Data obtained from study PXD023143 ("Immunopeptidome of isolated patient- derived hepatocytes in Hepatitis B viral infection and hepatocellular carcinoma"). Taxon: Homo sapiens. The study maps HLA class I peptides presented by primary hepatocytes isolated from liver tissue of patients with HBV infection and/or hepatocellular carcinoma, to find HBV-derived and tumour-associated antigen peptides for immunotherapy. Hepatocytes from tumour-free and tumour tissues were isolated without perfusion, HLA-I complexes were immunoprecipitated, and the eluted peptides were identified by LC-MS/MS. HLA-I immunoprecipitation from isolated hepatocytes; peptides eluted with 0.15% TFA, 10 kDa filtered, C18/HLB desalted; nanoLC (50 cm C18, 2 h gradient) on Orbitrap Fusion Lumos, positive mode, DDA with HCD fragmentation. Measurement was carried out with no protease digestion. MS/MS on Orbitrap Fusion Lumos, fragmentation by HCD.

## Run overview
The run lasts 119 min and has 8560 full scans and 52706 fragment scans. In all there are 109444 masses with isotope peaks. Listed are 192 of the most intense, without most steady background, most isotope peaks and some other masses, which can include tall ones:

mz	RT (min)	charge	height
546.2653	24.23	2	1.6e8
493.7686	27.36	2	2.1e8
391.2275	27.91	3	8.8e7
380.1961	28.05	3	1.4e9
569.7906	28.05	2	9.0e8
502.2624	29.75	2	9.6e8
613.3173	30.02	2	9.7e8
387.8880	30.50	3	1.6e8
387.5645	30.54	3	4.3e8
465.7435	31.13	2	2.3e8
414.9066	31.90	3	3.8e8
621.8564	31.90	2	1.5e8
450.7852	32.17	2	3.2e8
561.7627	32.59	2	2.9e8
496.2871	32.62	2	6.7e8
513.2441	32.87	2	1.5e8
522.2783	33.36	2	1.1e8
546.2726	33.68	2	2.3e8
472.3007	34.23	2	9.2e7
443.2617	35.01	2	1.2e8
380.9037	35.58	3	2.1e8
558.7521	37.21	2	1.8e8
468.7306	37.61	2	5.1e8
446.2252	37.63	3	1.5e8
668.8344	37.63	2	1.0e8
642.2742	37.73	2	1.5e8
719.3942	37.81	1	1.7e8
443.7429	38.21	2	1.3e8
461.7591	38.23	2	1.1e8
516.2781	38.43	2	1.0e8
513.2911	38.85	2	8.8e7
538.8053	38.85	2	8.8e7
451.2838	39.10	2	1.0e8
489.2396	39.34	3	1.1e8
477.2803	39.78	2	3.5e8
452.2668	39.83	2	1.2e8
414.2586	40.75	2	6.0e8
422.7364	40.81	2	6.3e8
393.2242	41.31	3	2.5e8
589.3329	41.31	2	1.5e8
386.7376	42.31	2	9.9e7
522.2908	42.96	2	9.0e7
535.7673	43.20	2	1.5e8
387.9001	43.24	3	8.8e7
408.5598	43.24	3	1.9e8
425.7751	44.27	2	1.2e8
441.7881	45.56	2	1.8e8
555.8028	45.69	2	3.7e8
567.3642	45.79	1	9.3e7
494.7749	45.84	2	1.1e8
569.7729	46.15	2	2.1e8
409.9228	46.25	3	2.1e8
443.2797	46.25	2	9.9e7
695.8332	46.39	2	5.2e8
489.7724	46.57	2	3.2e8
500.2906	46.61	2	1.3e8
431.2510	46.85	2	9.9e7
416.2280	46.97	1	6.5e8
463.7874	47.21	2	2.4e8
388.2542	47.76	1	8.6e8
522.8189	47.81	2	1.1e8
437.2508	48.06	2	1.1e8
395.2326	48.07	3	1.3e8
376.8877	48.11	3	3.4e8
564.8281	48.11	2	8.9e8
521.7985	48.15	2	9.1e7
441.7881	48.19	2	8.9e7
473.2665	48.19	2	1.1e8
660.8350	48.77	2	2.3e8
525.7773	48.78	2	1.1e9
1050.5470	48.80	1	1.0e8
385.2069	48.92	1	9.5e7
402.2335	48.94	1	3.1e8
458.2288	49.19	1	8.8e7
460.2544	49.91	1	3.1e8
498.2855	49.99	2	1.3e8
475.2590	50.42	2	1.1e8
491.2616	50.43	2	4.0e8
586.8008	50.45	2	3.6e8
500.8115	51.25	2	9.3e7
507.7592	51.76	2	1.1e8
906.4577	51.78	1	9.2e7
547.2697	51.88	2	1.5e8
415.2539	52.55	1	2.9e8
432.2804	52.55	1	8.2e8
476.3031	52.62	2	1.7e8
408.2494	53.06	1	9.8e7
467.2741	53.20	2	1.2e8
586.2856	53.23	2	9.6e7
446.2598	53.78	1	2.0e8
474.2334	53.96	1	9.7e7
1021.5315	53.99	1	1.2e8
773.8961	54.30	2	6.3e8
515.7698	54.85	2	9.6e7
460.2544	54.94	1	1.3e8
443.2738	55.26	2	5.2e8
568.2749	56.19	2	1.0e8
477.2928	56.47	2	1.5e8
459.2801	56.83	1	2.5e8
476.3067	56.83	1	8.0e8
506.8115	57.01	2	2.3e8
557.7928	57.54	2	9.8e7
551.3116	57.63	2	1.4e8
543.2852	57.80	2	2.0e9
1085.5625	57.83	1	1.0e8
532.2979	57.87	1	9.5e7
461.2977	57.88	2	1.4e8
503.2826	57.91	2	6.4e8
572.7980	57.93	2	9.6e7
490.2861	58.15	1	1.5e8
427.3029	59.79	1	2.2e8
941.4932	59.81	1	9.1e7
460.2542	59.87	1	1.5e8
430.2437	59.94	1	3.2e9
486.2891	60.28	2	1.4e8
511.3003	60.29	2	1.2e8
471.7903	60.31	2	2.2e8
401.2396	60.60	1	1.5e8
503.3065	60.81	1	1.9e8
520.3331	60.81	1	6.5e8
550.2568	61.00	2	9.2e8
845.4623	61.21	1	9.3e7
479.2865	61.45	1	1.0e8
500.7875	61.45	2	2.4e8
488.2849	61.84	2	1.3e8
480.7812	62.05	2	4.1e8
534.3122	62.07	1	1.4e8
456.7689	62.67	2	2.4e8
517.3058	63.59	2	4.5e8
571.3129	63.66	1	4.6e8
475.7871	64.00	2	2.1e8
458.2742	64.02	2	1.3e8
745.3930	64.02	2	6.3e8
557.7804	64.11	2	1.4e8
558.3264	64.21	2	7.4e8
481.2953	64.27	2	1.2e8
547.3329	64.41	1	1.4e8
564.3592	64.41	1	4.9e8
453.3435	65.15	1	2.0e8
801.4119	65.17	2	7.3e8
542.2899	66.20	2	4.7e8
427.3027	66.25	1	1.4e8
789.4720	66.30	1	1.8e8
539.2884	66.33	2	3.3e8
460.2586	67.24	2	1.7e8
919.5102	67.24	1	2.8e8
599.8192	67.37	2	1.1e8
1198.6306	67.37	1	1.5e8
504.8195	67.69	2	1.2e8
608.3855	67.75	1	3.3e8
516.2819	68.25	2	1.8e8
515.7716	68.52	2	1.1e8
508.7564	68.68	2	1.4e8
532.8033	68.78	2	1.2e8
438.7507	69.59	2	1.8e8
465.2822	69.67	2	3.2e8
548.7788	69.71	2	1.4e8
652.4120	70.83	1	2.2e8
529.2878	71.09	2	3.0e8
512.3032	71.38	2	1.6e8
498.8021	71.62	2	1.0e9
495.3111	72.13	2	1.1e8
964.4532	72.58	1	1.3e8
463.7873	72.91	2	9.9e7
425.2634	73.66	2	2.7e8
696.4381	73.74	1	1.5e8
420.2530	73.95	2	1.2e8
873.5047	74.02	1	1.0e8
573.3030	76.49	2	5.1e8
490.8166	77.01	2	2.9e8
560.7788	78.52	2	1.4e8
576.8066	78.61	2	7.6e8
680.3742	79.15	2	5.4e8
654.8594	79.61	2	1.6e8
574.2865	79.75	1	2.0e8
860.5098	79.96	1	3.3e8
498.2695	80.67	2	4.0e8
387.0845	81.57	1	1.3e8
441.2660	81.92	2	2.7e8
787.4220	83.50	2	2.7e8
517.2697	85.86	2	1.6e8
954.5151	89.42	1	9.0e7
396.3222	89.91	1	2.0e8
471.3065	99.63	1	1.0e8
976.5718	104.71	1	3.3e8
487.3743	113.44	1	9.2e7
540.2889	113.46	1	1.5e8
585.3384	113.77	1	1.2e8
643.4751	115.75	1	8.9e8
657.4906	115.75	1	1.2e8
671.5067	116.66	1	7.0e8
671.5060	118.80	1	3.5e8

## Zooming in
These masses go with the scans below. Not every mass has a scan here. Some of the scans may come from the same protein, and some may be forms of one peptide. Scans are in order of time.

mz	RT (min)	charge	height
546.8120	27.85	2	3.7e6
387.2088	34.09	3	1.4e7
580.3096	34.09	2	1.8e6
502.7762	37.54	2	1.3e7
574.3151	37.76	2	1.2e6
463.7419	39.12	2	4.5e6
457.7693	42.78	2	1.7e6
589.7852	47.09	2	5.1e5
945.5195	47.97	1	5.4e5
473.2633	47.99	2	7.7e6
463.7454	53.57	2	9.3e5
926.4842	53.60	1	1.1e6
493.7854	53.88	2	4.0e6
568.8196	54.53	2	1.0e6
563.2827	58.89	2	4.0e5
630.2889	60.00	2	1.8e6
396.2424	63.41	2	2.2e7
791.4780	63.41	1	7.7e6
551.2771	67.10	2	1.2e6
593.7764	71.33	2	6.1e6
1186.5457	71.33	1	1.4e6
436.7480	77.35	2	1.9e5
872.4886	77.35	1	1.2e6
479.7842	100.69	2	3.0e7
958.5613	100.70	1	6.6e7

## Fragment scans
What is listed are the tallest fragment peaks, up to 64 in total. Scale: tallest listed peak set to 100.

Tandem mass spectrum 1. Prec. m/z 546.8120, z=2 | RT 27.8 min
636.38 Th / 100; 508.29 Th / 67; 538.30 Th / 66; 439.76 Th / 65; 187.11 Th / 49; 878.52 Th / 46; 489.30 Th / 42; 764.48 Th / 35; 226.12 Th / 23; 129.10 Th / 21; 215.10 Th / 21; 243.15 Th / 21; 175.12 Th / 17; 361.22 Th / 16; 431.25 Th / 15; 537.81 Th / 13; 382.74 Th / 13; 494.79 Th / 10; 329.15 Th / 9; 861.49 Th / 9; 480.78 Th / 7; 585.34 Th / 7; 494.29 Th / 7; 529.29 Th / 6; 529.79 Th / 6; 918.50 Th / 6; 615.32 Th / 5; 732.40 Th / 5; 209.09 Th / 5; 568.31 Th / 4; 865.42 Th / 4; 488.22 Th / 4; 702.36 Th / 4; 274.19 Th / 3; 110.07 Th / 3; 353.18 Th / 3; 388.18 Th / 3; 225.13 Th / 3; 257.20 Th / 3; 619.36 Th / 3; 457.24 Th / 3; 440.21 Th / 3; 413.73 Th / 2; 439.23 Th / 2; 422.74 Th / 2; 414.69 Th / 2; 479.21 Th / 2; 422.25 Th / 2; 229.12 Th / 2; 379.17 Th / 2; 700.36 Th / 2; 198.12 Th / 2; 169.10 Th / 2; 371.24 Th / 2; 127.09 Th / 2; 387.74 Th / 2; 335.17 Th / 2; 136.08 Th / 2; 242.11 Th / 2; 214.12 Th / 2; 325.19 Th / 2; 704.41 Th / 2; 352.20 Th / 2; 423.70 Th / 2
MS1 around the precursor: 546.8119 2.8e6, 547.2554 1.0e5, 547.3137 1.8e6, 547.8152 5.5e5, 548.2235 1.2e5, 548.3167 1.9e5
Interpreted peaks:
175.12 → y1+
187.11 → a2+
214.12 → int(VN)
215.10 → b2+
243.15 → int(NK)
257.20 → int(KK)
274.19 → y2+
329.15 → b3+
361.22 → y3+
371.24 → int(NKK)
382.74 → y6++
431.25 → y7-NH3++
439.23 → b4-H2O+
439.76 → y7++
440.21 → b4-NH3+
457.24 → b4+
480.78 → y8-NH3++
489.30 → y8++
508.29 → y4+
537.81 → precursor-H2O++
538.30 → precursor-NH3++
568.31 → b5-NH3+
585.34 → b5+
619.36 → y5-NH3+
636.38 → y5+
704.41 → a6+
732.40 → b6+
764.48 → y6+
861.49 → y7-NH3+
878.52 → y7+
918.50 → b8+
Best candidate: DVNKKFSVR
Assignment confidence: near certain

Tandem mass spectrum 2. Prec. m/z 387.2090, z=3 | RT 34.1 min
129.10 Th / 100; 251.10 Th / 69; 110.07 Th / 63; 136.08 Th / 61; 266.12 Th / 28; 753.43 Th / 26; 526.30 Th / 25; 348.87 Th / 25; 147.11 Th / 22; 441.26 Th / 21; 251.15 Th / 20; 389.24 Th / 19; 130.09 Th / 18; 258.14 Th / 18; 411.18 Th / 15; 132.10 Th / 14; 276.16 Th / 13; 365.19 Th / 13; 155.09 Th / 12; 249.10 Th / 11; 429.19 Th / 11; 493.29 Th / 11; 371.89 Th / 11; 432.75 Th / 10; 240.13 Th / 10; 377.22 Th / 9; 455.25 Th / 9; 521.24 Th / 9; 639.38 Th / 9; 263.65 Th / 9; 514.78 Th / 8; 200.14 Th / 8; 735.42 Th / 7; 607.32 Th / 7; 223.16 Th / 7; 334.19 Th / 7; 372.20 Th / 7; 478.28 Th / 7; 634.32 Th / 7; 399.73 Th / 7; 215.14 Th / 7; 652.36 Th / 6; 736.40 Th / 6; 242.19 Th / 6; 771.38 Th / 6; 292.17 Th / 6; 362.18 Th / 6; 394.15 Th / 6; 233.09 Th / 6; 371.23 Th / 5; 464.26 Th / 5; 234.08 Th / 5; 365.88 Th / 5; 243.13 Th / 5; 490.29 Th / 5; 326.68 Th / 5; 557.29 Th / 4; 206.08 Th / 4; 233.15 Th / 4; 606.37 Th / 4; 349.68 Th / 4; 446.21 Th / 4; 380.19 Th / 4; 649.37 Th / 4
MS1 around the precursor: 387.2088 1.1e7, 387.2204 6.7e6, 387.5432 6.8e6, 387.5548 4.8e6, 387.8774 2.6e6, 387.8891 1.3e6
Interpreted peaks:
110.07 → Imm-H
129.10 → y1-H2O+
130.09 → y1-NH3+
136.08 → Imm-Y
147.11 → y1+
215.14 → int(LE-CO)
223.16 → int(IH-CO)
243.13 → int(LE)
251.10 → a2+
251.15 → int(IH)
258.14 → y2-H2O+
263.65 → y4++
276.16 → y2+
292.17 → int(YK)
348.87 → y8+++
362.18 → int(HLE-H2O)
365.19 → int(NIH)
371.23 → y3-H2O+
377.22 → y6++
380.19 → int(HLE)
389.24 → y3+
432.75 → y7-NH3++
441.26 → y7++
478.28 → int(NIHL)
493.29 → int(KNIH)
521.24 → b4+
526.30 → y4+
634.32 → b5+
639.38 → y5+
735.42 → y6-H2O+
736.40 → y6-NH3+
753.43 → y6+
771.38 → b6+
Best candidate: DYKNIHLEK
Assignment confidence: near certain

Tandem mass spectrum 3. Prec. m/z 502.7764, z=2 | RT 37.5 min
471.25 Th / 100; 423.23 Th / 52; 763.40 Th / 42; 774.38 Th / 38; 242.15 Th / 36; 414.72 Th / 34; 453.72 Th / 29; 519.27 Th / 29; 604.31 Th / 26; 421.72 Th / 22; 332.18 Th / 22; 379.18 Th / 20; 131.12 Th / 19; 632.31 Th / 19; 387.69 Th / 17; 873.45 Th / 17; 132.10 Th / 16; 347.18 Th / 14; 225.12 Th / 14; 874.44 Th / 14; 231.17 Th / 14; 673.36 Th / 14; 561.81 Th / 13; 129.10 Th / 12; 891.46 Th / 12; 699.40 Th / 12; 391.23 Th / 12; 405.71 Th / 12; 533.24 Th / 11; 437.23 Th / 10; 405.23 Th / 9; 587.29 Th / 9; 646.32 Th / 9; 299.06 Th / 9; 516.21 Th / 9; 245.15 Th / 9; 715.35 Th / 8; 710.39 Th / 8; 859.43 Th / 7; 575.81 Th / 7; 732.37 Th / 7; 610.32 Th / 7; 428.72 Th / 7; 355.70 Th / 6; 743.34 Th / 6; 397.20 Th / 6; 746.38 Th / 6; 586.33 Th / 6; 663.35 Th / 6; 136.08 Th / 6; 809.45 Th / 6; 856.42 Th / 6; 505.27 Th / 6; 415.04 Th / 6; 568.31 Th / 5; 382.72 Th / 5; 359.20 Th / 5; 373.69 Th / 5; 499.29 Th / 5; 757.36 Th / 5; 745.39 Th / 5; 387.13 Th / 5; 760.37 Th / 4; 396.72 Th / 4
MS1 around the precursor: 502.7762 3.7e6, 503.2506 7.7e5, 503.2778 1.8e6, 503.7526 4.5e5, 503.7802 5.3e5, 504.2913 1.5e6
Interpreted peaks:
132.10 → y1+
225.12 → b2-NH3+
231.17 → y2+
242.15 → b2+
373.69 → y6-NH3++
379.18 → b6-NH3++
387.69 → b6++
428.72 → b7-NH3++
437.23 → b7++
499.29 → b4+
533.24 → int(QKEM[+15.9949])
646.32 → b5+
699.40 → y6-CH4SO+
710.39 → b6-CH4SO+
745.39 → y6-H2O+
746.38 → y6-NH3+
757.36 → b6-NH3+
763.40 → y6+
774.38 → b6+
809.45 → b7-CH4SO+
856.42 → b7-NH3+
873.45 → b7+
874.44 → y7-NH3+
891.46 → y7+
Best candidate: LQKEM[+15.9949]QVI
Assignment confidence: near certain

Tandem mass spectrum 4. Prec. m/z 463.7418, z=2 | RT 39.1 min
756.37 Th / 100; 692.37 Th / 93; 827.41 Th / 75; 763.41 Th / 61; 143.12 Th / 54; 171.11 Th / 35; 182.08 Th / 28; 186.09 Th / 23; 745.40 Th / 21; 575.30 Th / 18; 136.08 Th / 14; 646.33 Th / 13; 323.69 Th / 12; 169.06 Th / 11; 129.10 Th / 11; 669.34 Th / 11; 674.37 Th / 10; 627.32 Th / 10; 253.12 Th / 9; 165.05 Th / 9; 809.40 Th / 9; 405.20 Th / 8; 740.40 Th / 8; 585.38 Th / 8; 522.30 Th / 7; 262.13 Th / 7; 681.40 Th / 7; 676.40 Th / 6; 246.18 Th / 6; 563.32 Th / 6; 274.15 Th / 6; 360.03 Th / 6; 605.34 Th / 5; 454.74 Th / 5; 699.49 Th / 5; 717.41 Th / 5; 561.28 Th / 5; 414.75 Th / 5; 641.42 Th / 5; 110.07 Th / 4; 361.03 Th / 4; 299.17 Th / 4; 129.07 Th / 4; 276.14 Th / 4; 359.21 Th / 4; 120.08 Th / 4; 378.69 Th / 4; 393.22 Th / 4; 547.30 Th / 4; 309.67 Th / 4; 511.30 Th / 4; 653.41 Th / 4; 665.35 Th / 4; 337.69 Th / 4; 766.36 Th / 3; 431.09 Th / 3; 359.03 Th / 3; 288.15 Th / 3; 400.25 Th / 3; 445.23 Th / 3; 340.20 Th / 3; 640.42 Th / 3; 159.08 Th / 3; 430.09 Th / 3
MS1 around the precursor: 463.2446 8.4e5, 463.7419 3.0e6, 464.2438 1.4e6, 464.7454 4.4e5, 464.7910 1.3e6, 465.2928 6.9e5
Interpreted peaks:
136.08 → Imm-Y
143.12 → a2+
159.08 → int(AS)
171.11 → b2+
182.08 → y1+
253.12 → y2+
337.69 → b6++
378.69 → y6++
405.20 → y7-H2O++
454.74 → precursor-H2O++
522.30 → y4+
561.28 → b5+
605.34 → y5-CH4SO+
669.34 → y5+
674.37 → b6+
681.40 → b7-CH4SO+
692.37 → y6-CH4SO+
717.41 → a7+
745.40 → b7+
756.37 → y6+
763.41 → y7-CH4SO+
809.40 → y7-H2O+
827.41 → y7+
Best candidate: VASM[+15.9949]RLAY
Assignment confidence: near certain

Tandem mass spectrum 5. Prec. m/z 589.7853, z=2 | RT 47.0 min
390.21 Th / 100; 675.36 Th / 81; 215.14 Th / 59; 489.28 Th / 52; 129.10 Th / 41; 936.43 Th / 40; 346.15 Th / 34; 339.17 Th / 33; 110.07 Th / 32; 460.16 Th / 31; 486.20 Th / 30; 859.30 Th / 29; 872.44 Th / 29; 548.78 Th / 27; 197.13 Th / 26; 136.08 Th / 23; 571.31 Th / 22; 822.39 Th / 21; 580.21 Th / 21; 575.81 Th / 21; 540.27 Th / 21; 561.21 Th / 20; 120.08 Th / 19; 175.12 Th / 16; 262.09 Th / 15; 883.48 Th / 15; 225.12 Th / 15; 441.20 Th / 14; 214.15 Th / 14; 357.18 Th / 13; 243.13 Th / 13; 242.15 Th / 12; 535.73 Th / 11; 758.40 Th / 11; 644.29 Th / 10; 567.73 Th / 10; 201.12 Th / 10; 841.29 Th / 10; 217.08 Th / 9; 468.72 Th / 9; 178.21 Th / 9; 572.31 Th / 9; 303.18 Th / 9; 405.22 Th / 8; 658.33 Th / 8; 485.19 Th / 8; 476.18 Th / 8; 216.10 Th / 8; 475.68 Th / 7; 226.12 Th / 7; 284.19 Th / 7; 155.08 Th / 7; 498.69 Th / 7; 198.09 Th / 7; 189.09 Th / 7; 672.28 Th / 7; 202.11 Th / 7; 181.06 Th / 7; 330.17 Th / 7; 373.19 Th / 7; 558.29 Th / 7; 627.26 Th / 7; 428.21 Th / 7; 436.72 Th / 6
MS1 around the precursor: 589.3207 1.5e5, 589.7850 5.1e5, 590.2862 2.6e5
Interpreted peaks:
175.12 → y1+
198.09 → int(SQ-H2O)
215.14 → a2+
216.10 → int(SQ)
225.12 → b2-H2O+
243.13 → b2+
262.09 → int(NM[+15.9949])
303.18 → y2+
339.17 → b3-H2O+
357.18 → b3+
373.19 → y3-NH3+
390.21 → y3+
436.72 → y7-CH4SO++
468.72 → y7++
486.20 → b4-H2O+
489.28 → y4+
658.33 → y5-NH3+
672.28 → b5-H2O+
675.36 → y5+
758.40 → y6-CH4SO+
822.39 → y6+
872.44 → y7-CH4SO+
936.43 → y7+
Best candidate: EINM[+15.9949]WVSQR
Assignment confidence: near certain

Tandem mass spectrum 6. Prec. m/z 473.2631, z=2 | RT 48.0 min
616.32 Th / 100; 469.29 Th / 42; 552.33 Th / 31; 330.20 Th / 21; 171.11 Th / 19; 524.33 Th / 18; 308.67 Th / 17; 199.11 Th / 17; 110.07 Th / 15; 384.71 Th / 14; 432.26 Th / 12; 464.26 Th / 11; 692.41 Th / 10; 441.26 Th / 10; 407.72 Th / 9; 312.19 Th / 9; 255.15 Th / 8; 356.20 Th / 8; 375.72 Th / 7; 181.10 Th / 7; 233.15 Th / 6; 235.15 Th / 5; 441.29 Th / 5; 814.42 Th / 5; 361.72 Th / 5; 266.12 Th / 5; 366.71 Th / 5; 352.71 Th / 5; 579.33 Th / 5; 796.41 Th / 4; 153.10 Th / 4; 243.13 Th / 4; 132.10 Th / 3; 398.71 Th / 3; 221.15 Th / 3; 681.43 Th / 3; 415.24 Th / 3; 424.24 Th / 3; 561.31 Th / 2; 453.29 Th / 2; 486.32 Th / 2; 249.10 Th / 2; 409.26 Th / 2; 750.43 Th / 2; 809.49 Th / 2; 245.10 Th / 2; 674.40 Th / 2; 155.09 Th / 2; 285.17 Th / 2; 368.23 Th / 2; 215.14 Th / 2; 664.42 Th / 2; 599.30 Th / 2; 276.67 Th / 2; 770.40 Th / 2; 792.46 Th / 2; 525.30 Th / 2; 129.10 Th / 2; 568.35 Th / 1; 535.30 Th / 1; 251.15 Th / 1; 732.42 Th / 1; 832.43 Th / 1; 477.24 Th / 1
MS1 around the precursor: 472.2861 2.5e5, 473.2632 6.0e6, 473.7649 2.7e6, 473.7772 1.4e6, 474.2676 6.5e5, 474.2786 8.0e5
Interpreted peaks:
132.10 → y1+
171.11 → int(PT-CO)
181.10 → int(PT-H2O)
199.11 → int(PT)
215.14 → y2-H2O+
233.15 → y2+
235.15 → b4++
245.10 → int(M[+15.9949]P)
285.17 → b2+
308.67 → b5++
312.19 → y3-H2O+
330.20 → y3+
356.20 → b3+
398.71 → b7-H2O++
407.72 → b7++
441.26 → precursor-CH4SO++
441.29 → a4+
464.26 → precursor-H2O++
469.29 → b4+
477.24 → y4+
552.33 → b5-CH4SO+
599.30 → b5-NH3+
616.32 → b5+
750.43 → b7-CH4SO+
796.41 → b7-H2O+
814.42 → b7+
Best candidate: RQALM[+15.9949]PTL
Assignment confidence: near certain
Probable second peptide in the scan: HQITVLHV (2+, m/z 473.78): y2+ 255.15, b2+ 266.12, y3+ 368.23, y5+ 568.35, b5+ 579.33, y6+ 681.43, b6+ 692.41, y7+ 809.49

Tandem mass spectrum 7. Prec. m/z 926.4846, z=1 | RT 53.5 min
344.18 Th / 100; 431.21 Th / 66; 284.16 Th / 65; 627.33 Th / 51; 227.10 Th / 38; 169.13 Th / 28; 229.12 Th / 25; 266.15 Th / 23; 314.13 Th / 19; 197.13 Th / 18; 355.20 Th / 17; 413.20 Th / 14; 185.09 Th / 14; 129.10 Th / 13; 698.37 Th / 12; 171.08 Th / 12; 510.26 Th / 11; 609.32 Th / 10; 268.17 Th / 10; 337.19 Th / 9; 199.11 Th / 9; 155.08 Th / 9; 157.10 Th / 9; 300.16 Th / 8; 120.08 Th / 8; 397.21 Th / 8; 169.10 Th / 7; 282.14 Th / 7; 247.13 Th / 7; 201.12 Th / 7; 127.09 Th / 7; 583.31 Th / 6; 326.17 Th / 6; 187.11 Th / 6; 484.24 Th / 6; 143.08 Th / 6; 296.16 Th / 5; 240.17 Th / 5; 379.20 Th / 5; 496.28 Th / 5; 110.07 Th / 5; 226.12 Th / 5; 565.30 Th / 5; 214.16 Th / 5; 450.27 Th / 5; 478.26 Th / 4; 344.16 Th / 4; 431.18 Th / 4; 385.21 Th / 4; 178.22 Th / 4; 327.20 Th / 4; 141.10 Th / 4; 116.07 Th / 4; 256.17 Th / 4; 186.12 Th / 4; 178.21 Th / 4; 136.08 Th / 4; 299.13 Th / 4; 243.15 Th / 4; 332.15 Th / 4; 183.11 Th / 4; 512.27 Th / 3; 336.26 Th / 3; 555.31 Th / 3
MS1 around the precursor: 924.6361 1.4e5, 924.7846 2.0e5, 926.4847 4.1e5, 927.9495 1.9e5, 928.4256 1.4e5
Interpreted peaks:
141.10 → int(AP-CO)
157.10 → int(SP-CO)
169.10 → int(AP)
169.13 → int(PV-CO)
185.09 → int(SP)
187.11 → int(VS)
197.13 → int(PV)
199.11 → int(PE-CO)
201.12 → a2+
227.10 → int(PE)
229.12 → b2+
247.13 → y2+
266.15 → int(PVS-H2O)
268.17 → int(VAP)
284.16 → int(PVS)
300.16 → b3+
314.13 → int(SPE)
326.17 → y3-H2O+
344.18 → y3+
355.20 → int(APVS)
379.20 → b4-H2O+
397.21 → b4+
413.20 → y4-H2O+
431.21 → y4+
478.26 → b5-H2O+
496.28 → b5+
510.26 → int(PVSPE)
512.27 → y5-H2O+
555.31 → a6+
565.30 → b6-H2O+
583.31 → b6+
609.32 → y6-H2O+
627.33 → y6+
698.37 → y7+
Best candidate: EVAPVSPEV
Assignment confidence: near certain

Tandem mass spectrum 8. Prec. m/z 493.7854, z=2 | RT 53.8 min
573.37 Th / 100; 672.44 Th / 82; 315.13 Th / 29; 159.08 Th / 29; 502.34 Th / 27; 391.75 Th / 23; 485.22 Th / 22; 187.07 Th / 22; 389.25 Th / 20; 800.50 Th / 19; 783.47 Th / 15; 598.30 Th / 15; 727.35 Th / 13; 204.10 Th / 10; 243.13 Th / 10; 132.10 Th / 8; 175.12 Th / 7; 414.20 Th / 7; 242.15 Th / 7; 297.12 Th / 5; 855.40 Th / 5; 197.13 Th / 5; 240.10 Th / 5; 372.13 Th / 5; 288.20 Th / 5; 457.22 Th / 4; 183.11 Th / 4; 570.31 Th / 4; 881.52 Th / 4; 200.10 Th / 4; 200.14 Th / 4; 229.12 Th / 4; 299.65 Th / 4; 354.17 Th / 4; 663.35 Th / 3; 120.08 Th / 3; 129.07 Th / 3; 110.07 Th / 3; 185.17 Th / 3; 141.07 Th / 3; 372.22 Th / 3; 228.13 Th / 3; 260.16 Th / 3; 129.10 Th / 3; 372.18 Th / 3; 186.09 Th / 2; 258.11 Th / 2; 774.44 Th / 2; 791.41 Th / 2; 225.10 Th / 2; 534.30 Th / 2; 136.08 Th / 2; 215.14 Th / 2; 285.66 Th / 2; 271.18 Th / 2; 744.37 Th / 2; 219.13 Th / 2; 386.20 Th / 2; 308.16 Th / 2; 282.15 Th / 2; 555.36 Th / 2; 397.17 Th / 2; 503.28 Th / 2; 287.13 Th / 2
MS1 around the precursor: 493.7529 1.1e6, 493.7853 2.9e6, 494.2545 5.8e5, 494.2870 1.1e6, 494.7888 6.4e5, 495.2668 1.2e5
Interpreted peaks:
159.08 → a2+
175.12 → y1+
187.07 → b2+
197.13 → int(LT-H2O)
200.10 → int(AQ)
200.14 → int(QV-CO)
215.14 → int(LT)
228.13 → int(QV)
271.18 → y2-NH3+
287.13 → a3+
288.20 → y2+
297.12 → b3-H2O+
315.13 → b3+
372.22 → y3-NH3+
386.20 → a4+
389.25 → y3+
391.75 → y7-H2O++
397.17 → b4-NH3+
414.20 → b4+
502.34 → y4+
555.36 → y5-H2O+
573.37 → y5+
672.44 → y6+
783.47 → y7-NH3+
800.50 → y7+
Best candidate: DAQVALTLR
Assignment confidence: near certain

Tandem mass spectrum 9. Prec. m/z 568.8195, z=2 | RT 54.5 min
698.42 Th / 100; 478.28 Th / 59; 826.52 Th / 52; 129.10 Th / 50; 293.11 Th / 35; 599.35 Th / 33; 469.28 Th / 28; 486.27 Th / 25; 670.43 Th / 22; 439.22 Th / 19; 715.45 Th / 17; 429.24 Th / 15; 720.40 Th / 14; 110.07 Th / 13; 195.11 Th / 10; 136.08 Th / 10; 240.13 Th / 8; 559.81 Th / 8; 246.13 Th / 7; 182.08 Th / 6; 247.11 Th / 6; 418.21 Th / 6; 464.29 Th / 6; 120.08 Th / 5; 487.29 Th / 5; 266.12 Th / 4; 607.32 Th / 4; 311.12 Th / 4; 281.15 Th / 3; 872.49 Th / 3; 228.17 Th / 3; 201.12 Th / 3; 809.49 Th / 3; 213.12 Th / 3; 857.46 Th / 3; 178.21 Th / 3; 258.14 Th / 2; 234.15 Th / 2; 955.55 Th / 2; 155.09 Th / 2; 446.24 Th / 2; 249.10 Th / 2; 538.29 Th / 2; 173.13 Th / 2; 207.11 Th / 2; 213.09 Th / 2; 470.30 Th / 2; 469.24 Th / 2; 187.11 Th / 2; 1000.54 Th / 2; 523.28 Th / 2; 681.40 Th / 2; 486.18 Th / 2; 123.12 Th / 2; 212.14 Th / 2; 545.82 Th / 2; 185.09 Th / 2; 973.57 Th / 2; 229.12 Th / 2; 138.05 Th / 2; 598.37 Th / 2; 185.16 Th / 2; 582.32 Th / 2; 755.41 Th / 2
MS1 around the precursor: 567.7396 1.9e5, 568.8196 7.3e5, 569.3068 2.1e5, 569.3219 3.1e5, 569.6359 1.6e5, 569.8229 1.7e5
Interpreted peaks:
136.08 → Imm-Y
182.08 → y1+
201.12 → int(DL-CO)
228.17 → int(VK)
229.12 → int(DL)
240.13 → int(KE-H2O)
258.14 → int(KE)
293.11 → y2-H2O+
311.12 → y2+
429.24 → int(TDLV)
439.22 → y3+
469.24 → b4-NH3+
469.28 → b8-H2O++
470.30 → int(LVKE)
478.28 → b8++
486.27 → b4+
538.29 → y4+
559.81 → precursor-H2O++
582.32 → b5-NH3+
599.35 → b5+
670.43 → a6+
681.40 → b6-NH3+
698.42 → b6+
809.49 → b7-NH3+
826.52 → b7+
955.55 → b8+
Best candidate: RLTDLVKEY
Assignment confidence: near certain

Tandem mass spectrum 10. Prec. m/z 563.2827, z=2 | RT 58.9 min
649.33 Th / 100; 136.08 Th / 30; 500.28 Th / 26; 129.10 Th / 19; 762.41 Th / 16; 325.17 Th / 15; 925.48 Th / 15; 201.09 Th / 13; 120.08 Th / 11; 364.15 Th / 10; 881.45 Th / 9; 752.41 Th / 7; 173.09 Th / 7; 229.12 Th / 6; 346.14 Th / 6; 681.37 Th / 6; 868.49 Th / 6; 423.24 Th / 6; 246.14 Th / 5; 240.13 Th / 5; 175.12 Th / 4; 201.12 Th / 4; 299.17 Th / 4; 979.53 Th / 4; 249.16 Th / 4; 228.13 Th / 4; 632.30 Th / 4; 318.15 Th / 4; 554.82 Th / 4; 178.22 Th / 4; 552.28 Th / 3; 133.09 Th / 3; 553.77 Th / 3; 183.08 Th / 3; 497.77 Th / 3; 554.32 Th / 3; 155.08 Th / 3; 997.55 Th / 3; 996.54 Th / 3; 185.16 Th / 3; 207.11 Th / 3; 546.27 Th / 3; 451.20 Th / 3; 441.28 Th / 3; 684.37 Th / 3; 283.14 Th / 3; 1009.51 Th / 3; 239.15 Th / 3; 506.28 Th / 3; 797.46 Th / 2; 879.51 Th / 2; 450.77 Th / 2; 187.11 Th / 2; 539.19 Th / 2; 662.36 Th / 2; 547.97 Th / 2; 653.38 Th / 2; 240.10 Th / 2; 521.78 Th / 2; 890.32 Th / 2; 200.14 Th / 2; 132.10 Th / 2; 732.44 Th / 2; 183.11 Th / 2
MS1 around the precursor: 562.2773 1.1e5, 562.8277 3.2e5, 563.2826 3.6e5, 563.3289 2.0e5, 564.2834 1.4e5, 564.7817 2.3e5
Interpreted peaks:
120.08 → Imm-F
136.08 → Imm-Y
173.09 → a2+
175.12 → y1+
183.08 → b2-H2O+
201.09 → b2+
325.17 → y5++
346.14 → b3-H2O+
364.15 → b3+
423.24 → y3+
552.28 → y4+
632.30 → y5-NH3+
649.33 → y5+
762.41 → y6+
925.48 → y7+
Best candidate: EAYLPETFR
Assignment confidence: near certain
Probable second peptide in the scan: KQALKYFNL (2+, m/z 562.83): y1+ 132.10, y2+ 246.14, b4+ 441.28, y5+ 684.37, b6+ 732.44, y6+ 797.46, y7+ 868.49, b7+ 879.51

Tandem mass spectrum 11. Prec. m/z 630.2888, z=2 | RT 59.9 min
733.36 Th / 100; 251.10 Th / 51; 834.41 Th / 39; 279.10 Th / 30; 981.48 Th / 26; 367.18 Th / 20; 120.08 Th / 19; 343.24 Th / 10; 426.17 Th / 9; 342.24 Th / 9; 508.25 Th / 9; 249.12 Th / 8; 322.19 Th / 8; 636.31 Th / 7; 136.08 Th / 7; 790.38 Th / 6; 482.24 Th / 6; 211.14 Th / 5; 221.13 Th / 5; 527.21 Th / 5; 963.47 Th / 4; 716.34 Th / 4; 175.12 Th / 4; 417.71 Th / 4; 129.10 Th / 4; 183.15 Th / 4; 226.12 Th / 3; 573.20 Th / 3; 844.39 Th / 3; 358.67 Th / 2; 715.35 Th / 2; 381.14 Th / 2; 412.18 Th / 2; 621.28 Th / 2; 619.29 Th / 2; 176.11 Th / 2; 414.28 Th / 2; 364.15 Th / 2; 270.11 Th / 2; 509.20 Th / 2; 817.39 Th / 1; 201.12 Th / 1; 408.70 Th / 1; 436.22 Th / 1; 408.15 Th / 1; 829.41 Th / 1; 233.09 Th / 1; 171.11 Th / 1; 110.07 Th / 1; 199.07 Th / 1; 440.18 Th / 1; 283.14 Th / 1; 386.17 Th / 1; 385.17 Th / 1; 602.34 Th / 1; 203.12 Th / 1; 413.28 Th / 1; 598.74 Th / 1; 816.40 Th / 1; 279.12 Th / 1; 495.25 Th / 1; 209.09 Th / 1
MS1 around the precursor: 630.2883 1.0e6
Interpreted peaks:
120.08 → Imm-F
136.08 → Imm-Y
175.12 → y1+
221.13 → int(FT-CO)
226.12 → int(PQ)
249.12 → int(FT)
251.10 → a2+
279.10 → b2+
283.14 → int(PQG)
322.19 → y2+
358.67 → y6-NH3++
367.18 → y6++
408.15 → b3-H2O+
408.70 → y7-H2O++
412.18 → int(YFT)
417.71 → y7++
426.17 → b3+
482.24 → y8-H2O++
508.25 → y4+
509.20 → b4-H2O+
527.21 → b4+
619.29 → y5-NH3+
621.28 → precursor-H2O++
636.31 → y5+
715.35 → y6-H2O+
716.34 → y6-NH3+
733.36 → y6+
816.40 → y7-H2O+
834.41 → y7+
963.47 → y8-H2O+
981.48 → y8+
Best candidate: DYFTPQGEFR
Assignment confidence: near certain

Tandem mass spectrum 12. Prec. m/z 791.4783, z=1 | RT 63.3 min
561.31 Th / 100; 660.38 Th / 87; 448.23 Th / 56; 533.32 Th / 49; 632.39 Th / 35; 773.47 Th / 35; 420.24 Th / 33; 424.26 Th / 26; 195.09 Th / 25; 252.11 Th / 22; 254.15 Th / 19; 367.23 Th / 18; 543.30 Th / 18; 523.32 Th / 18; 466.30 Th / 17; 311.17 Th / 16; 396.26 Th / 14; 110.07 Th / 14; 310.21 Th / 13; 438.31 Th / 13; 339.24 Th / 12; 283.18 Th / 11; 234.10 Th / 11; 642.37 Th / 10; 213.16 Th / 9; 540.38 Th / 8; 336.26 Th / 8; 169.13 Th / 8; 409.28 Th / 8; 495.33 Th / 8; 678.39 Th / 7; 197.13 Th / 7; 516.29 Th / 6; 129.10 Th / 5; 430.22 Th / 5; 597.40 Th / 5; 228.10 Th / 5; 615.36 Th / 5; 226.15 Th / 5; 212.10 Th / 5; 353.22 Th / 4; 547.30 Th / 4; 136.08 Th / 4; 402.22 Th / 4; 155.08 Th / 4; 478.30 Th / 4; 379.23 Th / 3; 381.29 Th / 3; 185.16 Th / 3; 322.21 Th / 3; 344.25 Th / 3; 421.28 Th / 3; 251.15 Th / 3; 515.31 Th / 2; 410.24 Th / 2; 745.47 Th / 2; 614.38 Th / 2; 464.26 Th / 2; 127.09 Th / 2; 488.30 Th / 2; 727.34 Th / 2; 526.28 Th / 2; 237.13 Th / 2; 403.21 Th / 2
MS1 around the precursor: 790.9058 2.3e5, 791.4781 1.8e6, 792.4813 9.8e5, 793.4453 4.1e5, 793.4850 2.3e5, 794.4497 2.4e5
Interpreted peaks:
110.07 → Imm-H
127.09 → int(GP-CO)
155.08 → int(GP)
169.13 → int(PV-CO)
195.09 → b2+
197.13 → int(PV)
212.10 → int(GGP)
213.16 → y2-H2O+
252.11 → b3+
254.15 → int(GPV)
310.21 → int(PVL)
311.17 → int(GGPV)
344.25 → y3+
367.23 → int(GPVL)
409.28 → int(PVLV)
420.24 → a5+
430.22 → b5-H2O+
448.23 → b5+
533.32 → a6+
540.38 → y5+
543.30 → b6-H2O+
561.31 → b6+
597.40 → y6+
632.39 → a7+
642.37 → b7-H2O+
660.38 → b7+
773.47 → precursor-H2O+
Best candidate: HGGPVLVI
Assignment confidence: near certain

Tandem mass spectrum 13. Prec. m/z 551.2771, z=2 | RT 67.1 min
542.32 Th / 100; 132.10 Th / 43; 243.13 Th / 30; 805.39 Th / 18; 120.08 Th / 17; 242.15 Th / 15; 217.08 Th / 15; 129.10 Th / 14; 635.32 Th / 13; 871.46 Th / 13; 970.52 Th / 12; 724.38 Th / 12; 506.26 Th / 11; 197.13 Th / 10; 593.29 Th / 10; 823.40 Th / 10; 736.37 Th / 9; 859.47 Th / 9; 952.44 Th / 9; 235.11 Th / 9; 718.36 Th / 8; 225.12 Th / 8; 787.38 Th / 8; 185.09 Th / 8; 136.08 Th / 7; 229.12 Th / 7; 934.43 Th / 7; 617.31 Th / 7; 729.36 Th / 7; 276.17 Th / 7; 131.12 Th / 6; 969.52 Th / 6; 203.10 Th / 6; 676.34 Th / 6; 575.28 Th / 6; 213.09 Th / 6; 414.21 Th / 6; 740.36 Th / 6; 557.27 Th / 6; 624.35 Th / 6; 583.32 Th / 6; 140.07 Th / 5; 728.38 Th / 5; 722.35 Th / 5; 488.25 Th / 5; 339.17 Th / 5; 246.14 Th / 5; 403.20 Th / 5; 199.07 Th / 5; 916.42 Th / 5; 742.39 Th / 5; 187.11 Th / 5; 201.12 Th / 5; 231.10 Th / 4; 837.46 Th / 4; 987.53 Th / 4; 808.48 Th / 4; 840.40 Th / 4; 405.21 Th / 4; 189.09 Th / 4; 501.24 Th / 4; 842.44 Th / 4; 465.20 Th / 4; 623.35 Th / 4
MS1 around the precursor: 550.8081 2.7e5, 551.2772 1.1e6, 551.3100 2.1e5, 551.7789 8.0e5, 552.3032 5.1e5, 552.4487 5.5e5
Interpreted peaks:
120.08 → Imm-F
132.10 → y1+
203.10 → a2+
213.09 → b2-H2O+
231.10 → b2+
243.13 → y2-H2O+
465.20 → int(FTSE)
488.25 → b4-H2O+
635.32 → b5-H2O+
724.38 → y6+
736.37 → b6-H2O+
823.40 → b7-H2O+
871.46 → y7+
952.44 → b8-H2O+
Best candidate: ETFKFTSEL
Assignment confidence: near certain

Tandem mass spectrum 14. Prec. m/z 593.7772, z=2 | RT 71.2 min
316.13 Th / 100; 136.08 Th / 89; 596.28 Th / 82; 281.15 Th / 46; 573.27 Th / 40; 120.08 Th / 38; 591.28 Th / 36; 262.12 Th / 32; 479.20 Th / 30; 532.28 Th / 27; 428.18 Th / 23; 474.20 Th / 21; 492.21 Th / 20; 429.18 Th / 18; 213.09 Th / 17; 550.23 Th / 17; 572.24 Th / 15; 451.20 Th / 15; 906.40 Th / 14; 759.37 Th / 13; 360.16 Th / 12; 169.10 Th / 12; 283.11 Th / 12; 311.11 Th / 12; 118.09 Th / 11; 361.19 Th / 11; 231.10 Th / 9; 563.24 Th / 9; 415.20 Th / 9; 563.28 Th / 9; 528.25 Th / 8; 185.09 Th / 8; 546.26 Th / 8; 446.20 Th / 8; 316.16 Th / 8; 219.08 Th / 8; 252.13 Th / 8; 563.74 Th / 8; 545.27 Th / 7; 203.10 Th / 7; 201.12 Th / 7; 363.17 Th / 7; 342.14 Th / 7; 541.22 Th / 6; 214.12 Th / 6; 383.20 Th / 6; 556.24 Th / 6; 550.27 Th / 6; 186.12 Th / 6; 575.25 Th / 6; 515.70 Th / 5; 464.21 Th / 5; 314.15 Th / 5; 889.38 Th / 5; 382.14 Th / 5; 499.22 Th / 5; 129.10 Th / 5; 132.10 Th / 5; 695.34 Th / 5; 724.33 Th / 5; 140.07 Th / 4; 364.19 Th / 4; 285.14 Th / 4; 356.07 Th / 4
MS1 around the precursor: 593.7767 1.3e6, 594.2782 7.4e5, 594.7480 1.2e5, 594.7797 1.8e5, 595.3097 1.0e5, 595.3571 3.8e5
Interpreted peaks:
118.09 → y1+
120.08 → Imm-F
136.08 → Imm-Y
169.10 → int(PA)
186.12 → int(NV-CO)
203.10 → a2+
213.09 → b2-H2O+
214.12 → int(NV)
219.08 → int(AM[+15.9949])
231.10 → b2+
262.12 → int(FN)
281.15 → y2+
283.11 → int(M[+15.9949]Y-CO)
311.11 → int(M[+15.9949]Y)
316.13 → int(PAM[+15.9949])
360.16 → b3-H2O+
361.19 → int(FNV)
363.17 → int(TFN)
364.19 → y3-CH4SO+
382.14 → int(AM[+15.9949]Y)
415.20 → int(VPAM[+15.9949])
428.18 → y3+
464.21 → a4+
474.20 → b4-H2O+
479.20 → int(PAM[+15.9949]Y)
492.21 → b4+
499.22 → y4+
532.28 → y5-CH4SO+
563.28 → a5+
573.27 → b5-H2O+
591.28 → b5+
596.28 → y5+
695.34 → y6+
759.37 → b7+
889.38 → b8-NH3+
906.40 → b8+
Best candidate: ETFNVPAM[+15.9949]YV
Assignment confidence: near certain

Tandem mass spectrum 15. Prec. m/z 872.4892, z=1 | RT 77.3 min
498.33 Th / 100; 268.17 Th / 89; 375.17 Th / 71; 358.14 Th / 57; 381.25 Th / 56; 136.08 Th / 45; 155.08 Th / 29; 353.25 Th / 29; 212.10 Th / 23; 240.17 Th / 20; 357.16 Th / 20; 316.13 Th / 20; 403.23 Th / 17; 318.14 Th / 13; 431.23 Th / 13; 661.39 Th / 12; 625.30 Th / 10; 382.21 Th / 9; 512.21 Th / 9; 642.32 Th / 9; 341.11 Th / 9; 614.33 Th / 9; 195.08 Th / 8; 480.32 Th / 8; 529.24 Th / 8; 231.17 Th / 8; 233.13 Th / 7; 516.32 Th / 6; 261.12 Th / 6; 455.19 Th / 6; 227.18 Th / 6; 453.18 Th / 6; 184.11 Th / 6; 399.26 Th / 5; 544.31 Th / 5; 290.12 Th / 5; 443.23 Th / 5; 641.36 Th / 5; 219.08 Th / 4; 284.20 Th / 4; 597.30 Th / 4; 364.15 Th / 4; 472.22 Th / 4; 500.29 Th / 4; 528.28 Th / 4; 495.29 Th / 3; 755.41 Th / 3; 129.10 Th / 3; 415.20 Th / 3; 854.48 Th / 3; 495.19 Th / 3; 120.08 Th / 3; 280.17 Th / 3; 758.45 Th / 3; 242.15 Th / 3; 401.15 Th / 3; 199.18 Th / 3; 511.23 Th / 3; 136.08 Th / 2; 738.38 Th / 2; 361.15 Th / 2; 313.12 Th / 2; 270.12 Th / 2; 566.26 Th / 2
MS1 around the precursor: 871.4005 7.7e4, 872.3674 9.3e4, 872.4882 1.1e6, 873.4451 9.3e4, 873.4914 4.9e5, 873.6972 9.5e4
Interpreted peaks:
136.08 → Imm-Y
184.11 → a2+
212.10 → b2+
231.17 → y2+
268.17 → int(PGI)
284.20 → int(GIL)
318.14 → int(YPG)
375.17 → b3+
381.25 → int(PGIL)
415.20 → int(PYPG)
431.23 → int(YPGI)
455.19 → b4-NH3+
472.22 → b4+
498.33 → y5+
511.23 → b5-H2O+
512.21 → b5-NH3+
528.28 → int(PYPGI)
529.24 → b5+
614.33 → a6+
625.30 → b6-NH3+
641.36 → int(PYPGIL)
642.32 → b6+
661.39 → y6+
738.38 → b7-NH3+
755.41 → b7+
758.45 → y7+
854.48 → precursor-H2O+
Best candidate: NPYPGILV
Assignment confidence: near certain

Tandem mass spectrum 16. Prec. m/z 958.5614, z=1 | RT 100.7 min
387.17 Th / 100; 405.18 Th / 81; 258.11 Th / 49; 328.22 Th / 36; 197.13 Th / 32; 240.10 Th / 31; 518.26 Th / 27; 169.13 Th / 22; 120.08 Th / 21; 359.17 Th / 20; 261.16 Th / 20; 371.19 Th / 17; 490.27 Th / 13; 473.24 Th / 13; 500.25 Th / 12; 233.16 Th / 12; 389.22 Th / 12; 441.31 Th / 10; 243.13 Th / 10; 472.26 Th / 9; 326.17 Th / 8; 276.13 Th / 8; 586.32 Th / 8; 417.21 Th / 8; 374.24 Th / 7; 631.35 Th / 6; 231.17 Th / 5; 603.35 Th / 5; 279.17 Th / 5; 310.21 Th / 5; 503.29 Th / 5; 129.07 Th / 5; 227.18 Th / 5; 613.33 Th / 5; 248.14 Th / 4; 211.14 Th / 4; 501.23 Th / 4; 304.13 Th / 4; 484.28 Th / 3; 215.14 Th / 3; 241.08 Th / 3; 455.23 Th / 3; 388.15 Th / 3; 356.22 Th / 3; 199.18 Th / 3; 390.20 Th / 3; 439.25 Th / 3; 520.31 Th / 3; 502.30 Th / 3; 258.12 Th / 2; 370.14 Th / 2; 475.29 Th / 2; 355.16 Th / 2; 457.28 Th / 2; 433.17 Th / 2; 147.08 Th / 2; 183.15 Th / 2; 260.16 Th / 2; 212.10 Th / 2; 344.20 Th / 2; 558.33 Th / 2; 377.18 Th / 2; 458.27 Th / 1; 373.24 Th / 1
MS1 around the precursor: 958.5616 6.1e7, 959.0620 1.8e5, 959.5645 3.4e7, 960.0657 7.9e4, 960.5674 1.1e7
Interpreted peaks:
120.08 → Imm-F
231.17 → y2+
258.11 → b2+
310.21 → y3-H2O+
328.22 → y3+
374.24 → int(FLL)
377.18 → a3+
389.22 → int(QFL)
405.18 → b3+
441.31 → y4+
490.27 → a4+
500.25 → b4-H2O+
501.23 → b4-NH3+
502.30 → int(QFLL)
518.26 → b4+
603.35 → a5+
613.33 → b5-H2O+
631.35 → b5+
Best candidate: EQFLLPVI
Assignment confidence: near certain

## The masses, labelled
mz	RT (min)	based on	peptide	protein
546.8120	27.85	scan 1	DVNKKFSVR	VPS26A
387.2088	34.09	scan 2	DYKNIHLEK	CSF1R
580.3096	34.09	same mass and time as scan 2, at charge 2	DYKNIHLEK	CSF1R
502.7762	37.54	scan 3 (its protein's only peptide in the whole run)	LQKEM[+15.9949]QVI	SLFN11 (rests on one peptide)
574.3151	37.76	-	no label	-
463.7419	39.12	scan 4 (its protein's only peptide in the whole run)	VASM[+15.9949]RLAY	ARFGAP2 (rests on one peptide)
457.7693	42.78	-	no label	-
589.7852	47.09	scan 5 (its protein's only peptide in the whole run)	EINM[+15.9949]WVSQR	MGLL (rests on one peptide)
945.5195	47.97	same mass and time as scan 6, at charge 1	RQALM[+15.9949]PTL	EP300 (or a close relative)
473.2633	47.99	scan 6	RQALM[+15.9949]PTL	EP300 (or a close relative)
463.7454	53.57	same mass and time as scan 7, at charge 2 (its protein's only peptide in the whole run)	EVAPVSPEV	MAP1B (rests on one peptide)
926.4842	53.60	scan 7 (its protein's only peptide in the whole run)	EVAPVSPEV	MAP1B (rests on one peptide)
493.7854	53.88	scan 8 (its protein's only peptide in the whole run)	DAQVALTLR	TTC31 (rests on one peptide)
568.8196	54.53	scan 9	RLTDLVKEY	VPS26A
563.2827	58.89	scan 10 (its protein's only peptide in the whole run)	EAYLPETFR	SMAP2 (rests on one peptide)
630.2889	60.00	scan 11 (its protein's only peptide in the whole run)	DYFTPQGEFR	STT3B (rests on one peptide)
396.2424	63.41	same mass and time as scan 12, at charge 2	HGGPVLVI	CSF1R
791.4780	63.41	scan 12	HGGPVLVI	CSF1R
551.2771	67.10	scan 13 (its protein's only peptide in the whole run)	ETFKFTSEL	SIPA1L2 (rests on one peptide)
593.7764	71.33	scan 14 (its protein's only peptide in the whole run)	ETFNVPAM[+15.9949]YV	ACTA1 (or a close relative) (rests on one peptide)
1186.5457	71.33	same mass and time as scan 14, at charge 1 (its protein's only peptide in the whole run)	ETFNVPAM[+15.9949]YV	ACTA1 (or a close relative) (rests on one peptide)
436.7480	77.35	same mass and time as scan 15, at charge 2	NPYPGILV	CSF1R
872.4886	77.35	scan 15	NPYPGILV	CSF1R
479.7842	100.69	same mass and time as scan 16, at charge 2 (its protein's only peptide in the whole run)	EQFLLPVI	MRFAP1L1 (or a close relative) (rests on one peptide)
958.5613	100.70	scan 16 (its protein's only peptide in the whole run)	EQFLLPVI	MRFAP1L1 (or a close relative) (rests on one peptide)

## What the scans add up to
- Scans 1 and 9: 2 peptides of Vacuolar protein sorting-associated protein 26A (VPS26A, O75436). These scans cover residues 139-147 and 263-271 of its 327 residues.
- Scans 2, 12 and 15: 3 peptides of Macrophage colony-stimulating factor 1 receptor (CSF1R, P07333). These scans cover residues 655-662, 698-706 and 854-861 of its 972 residues.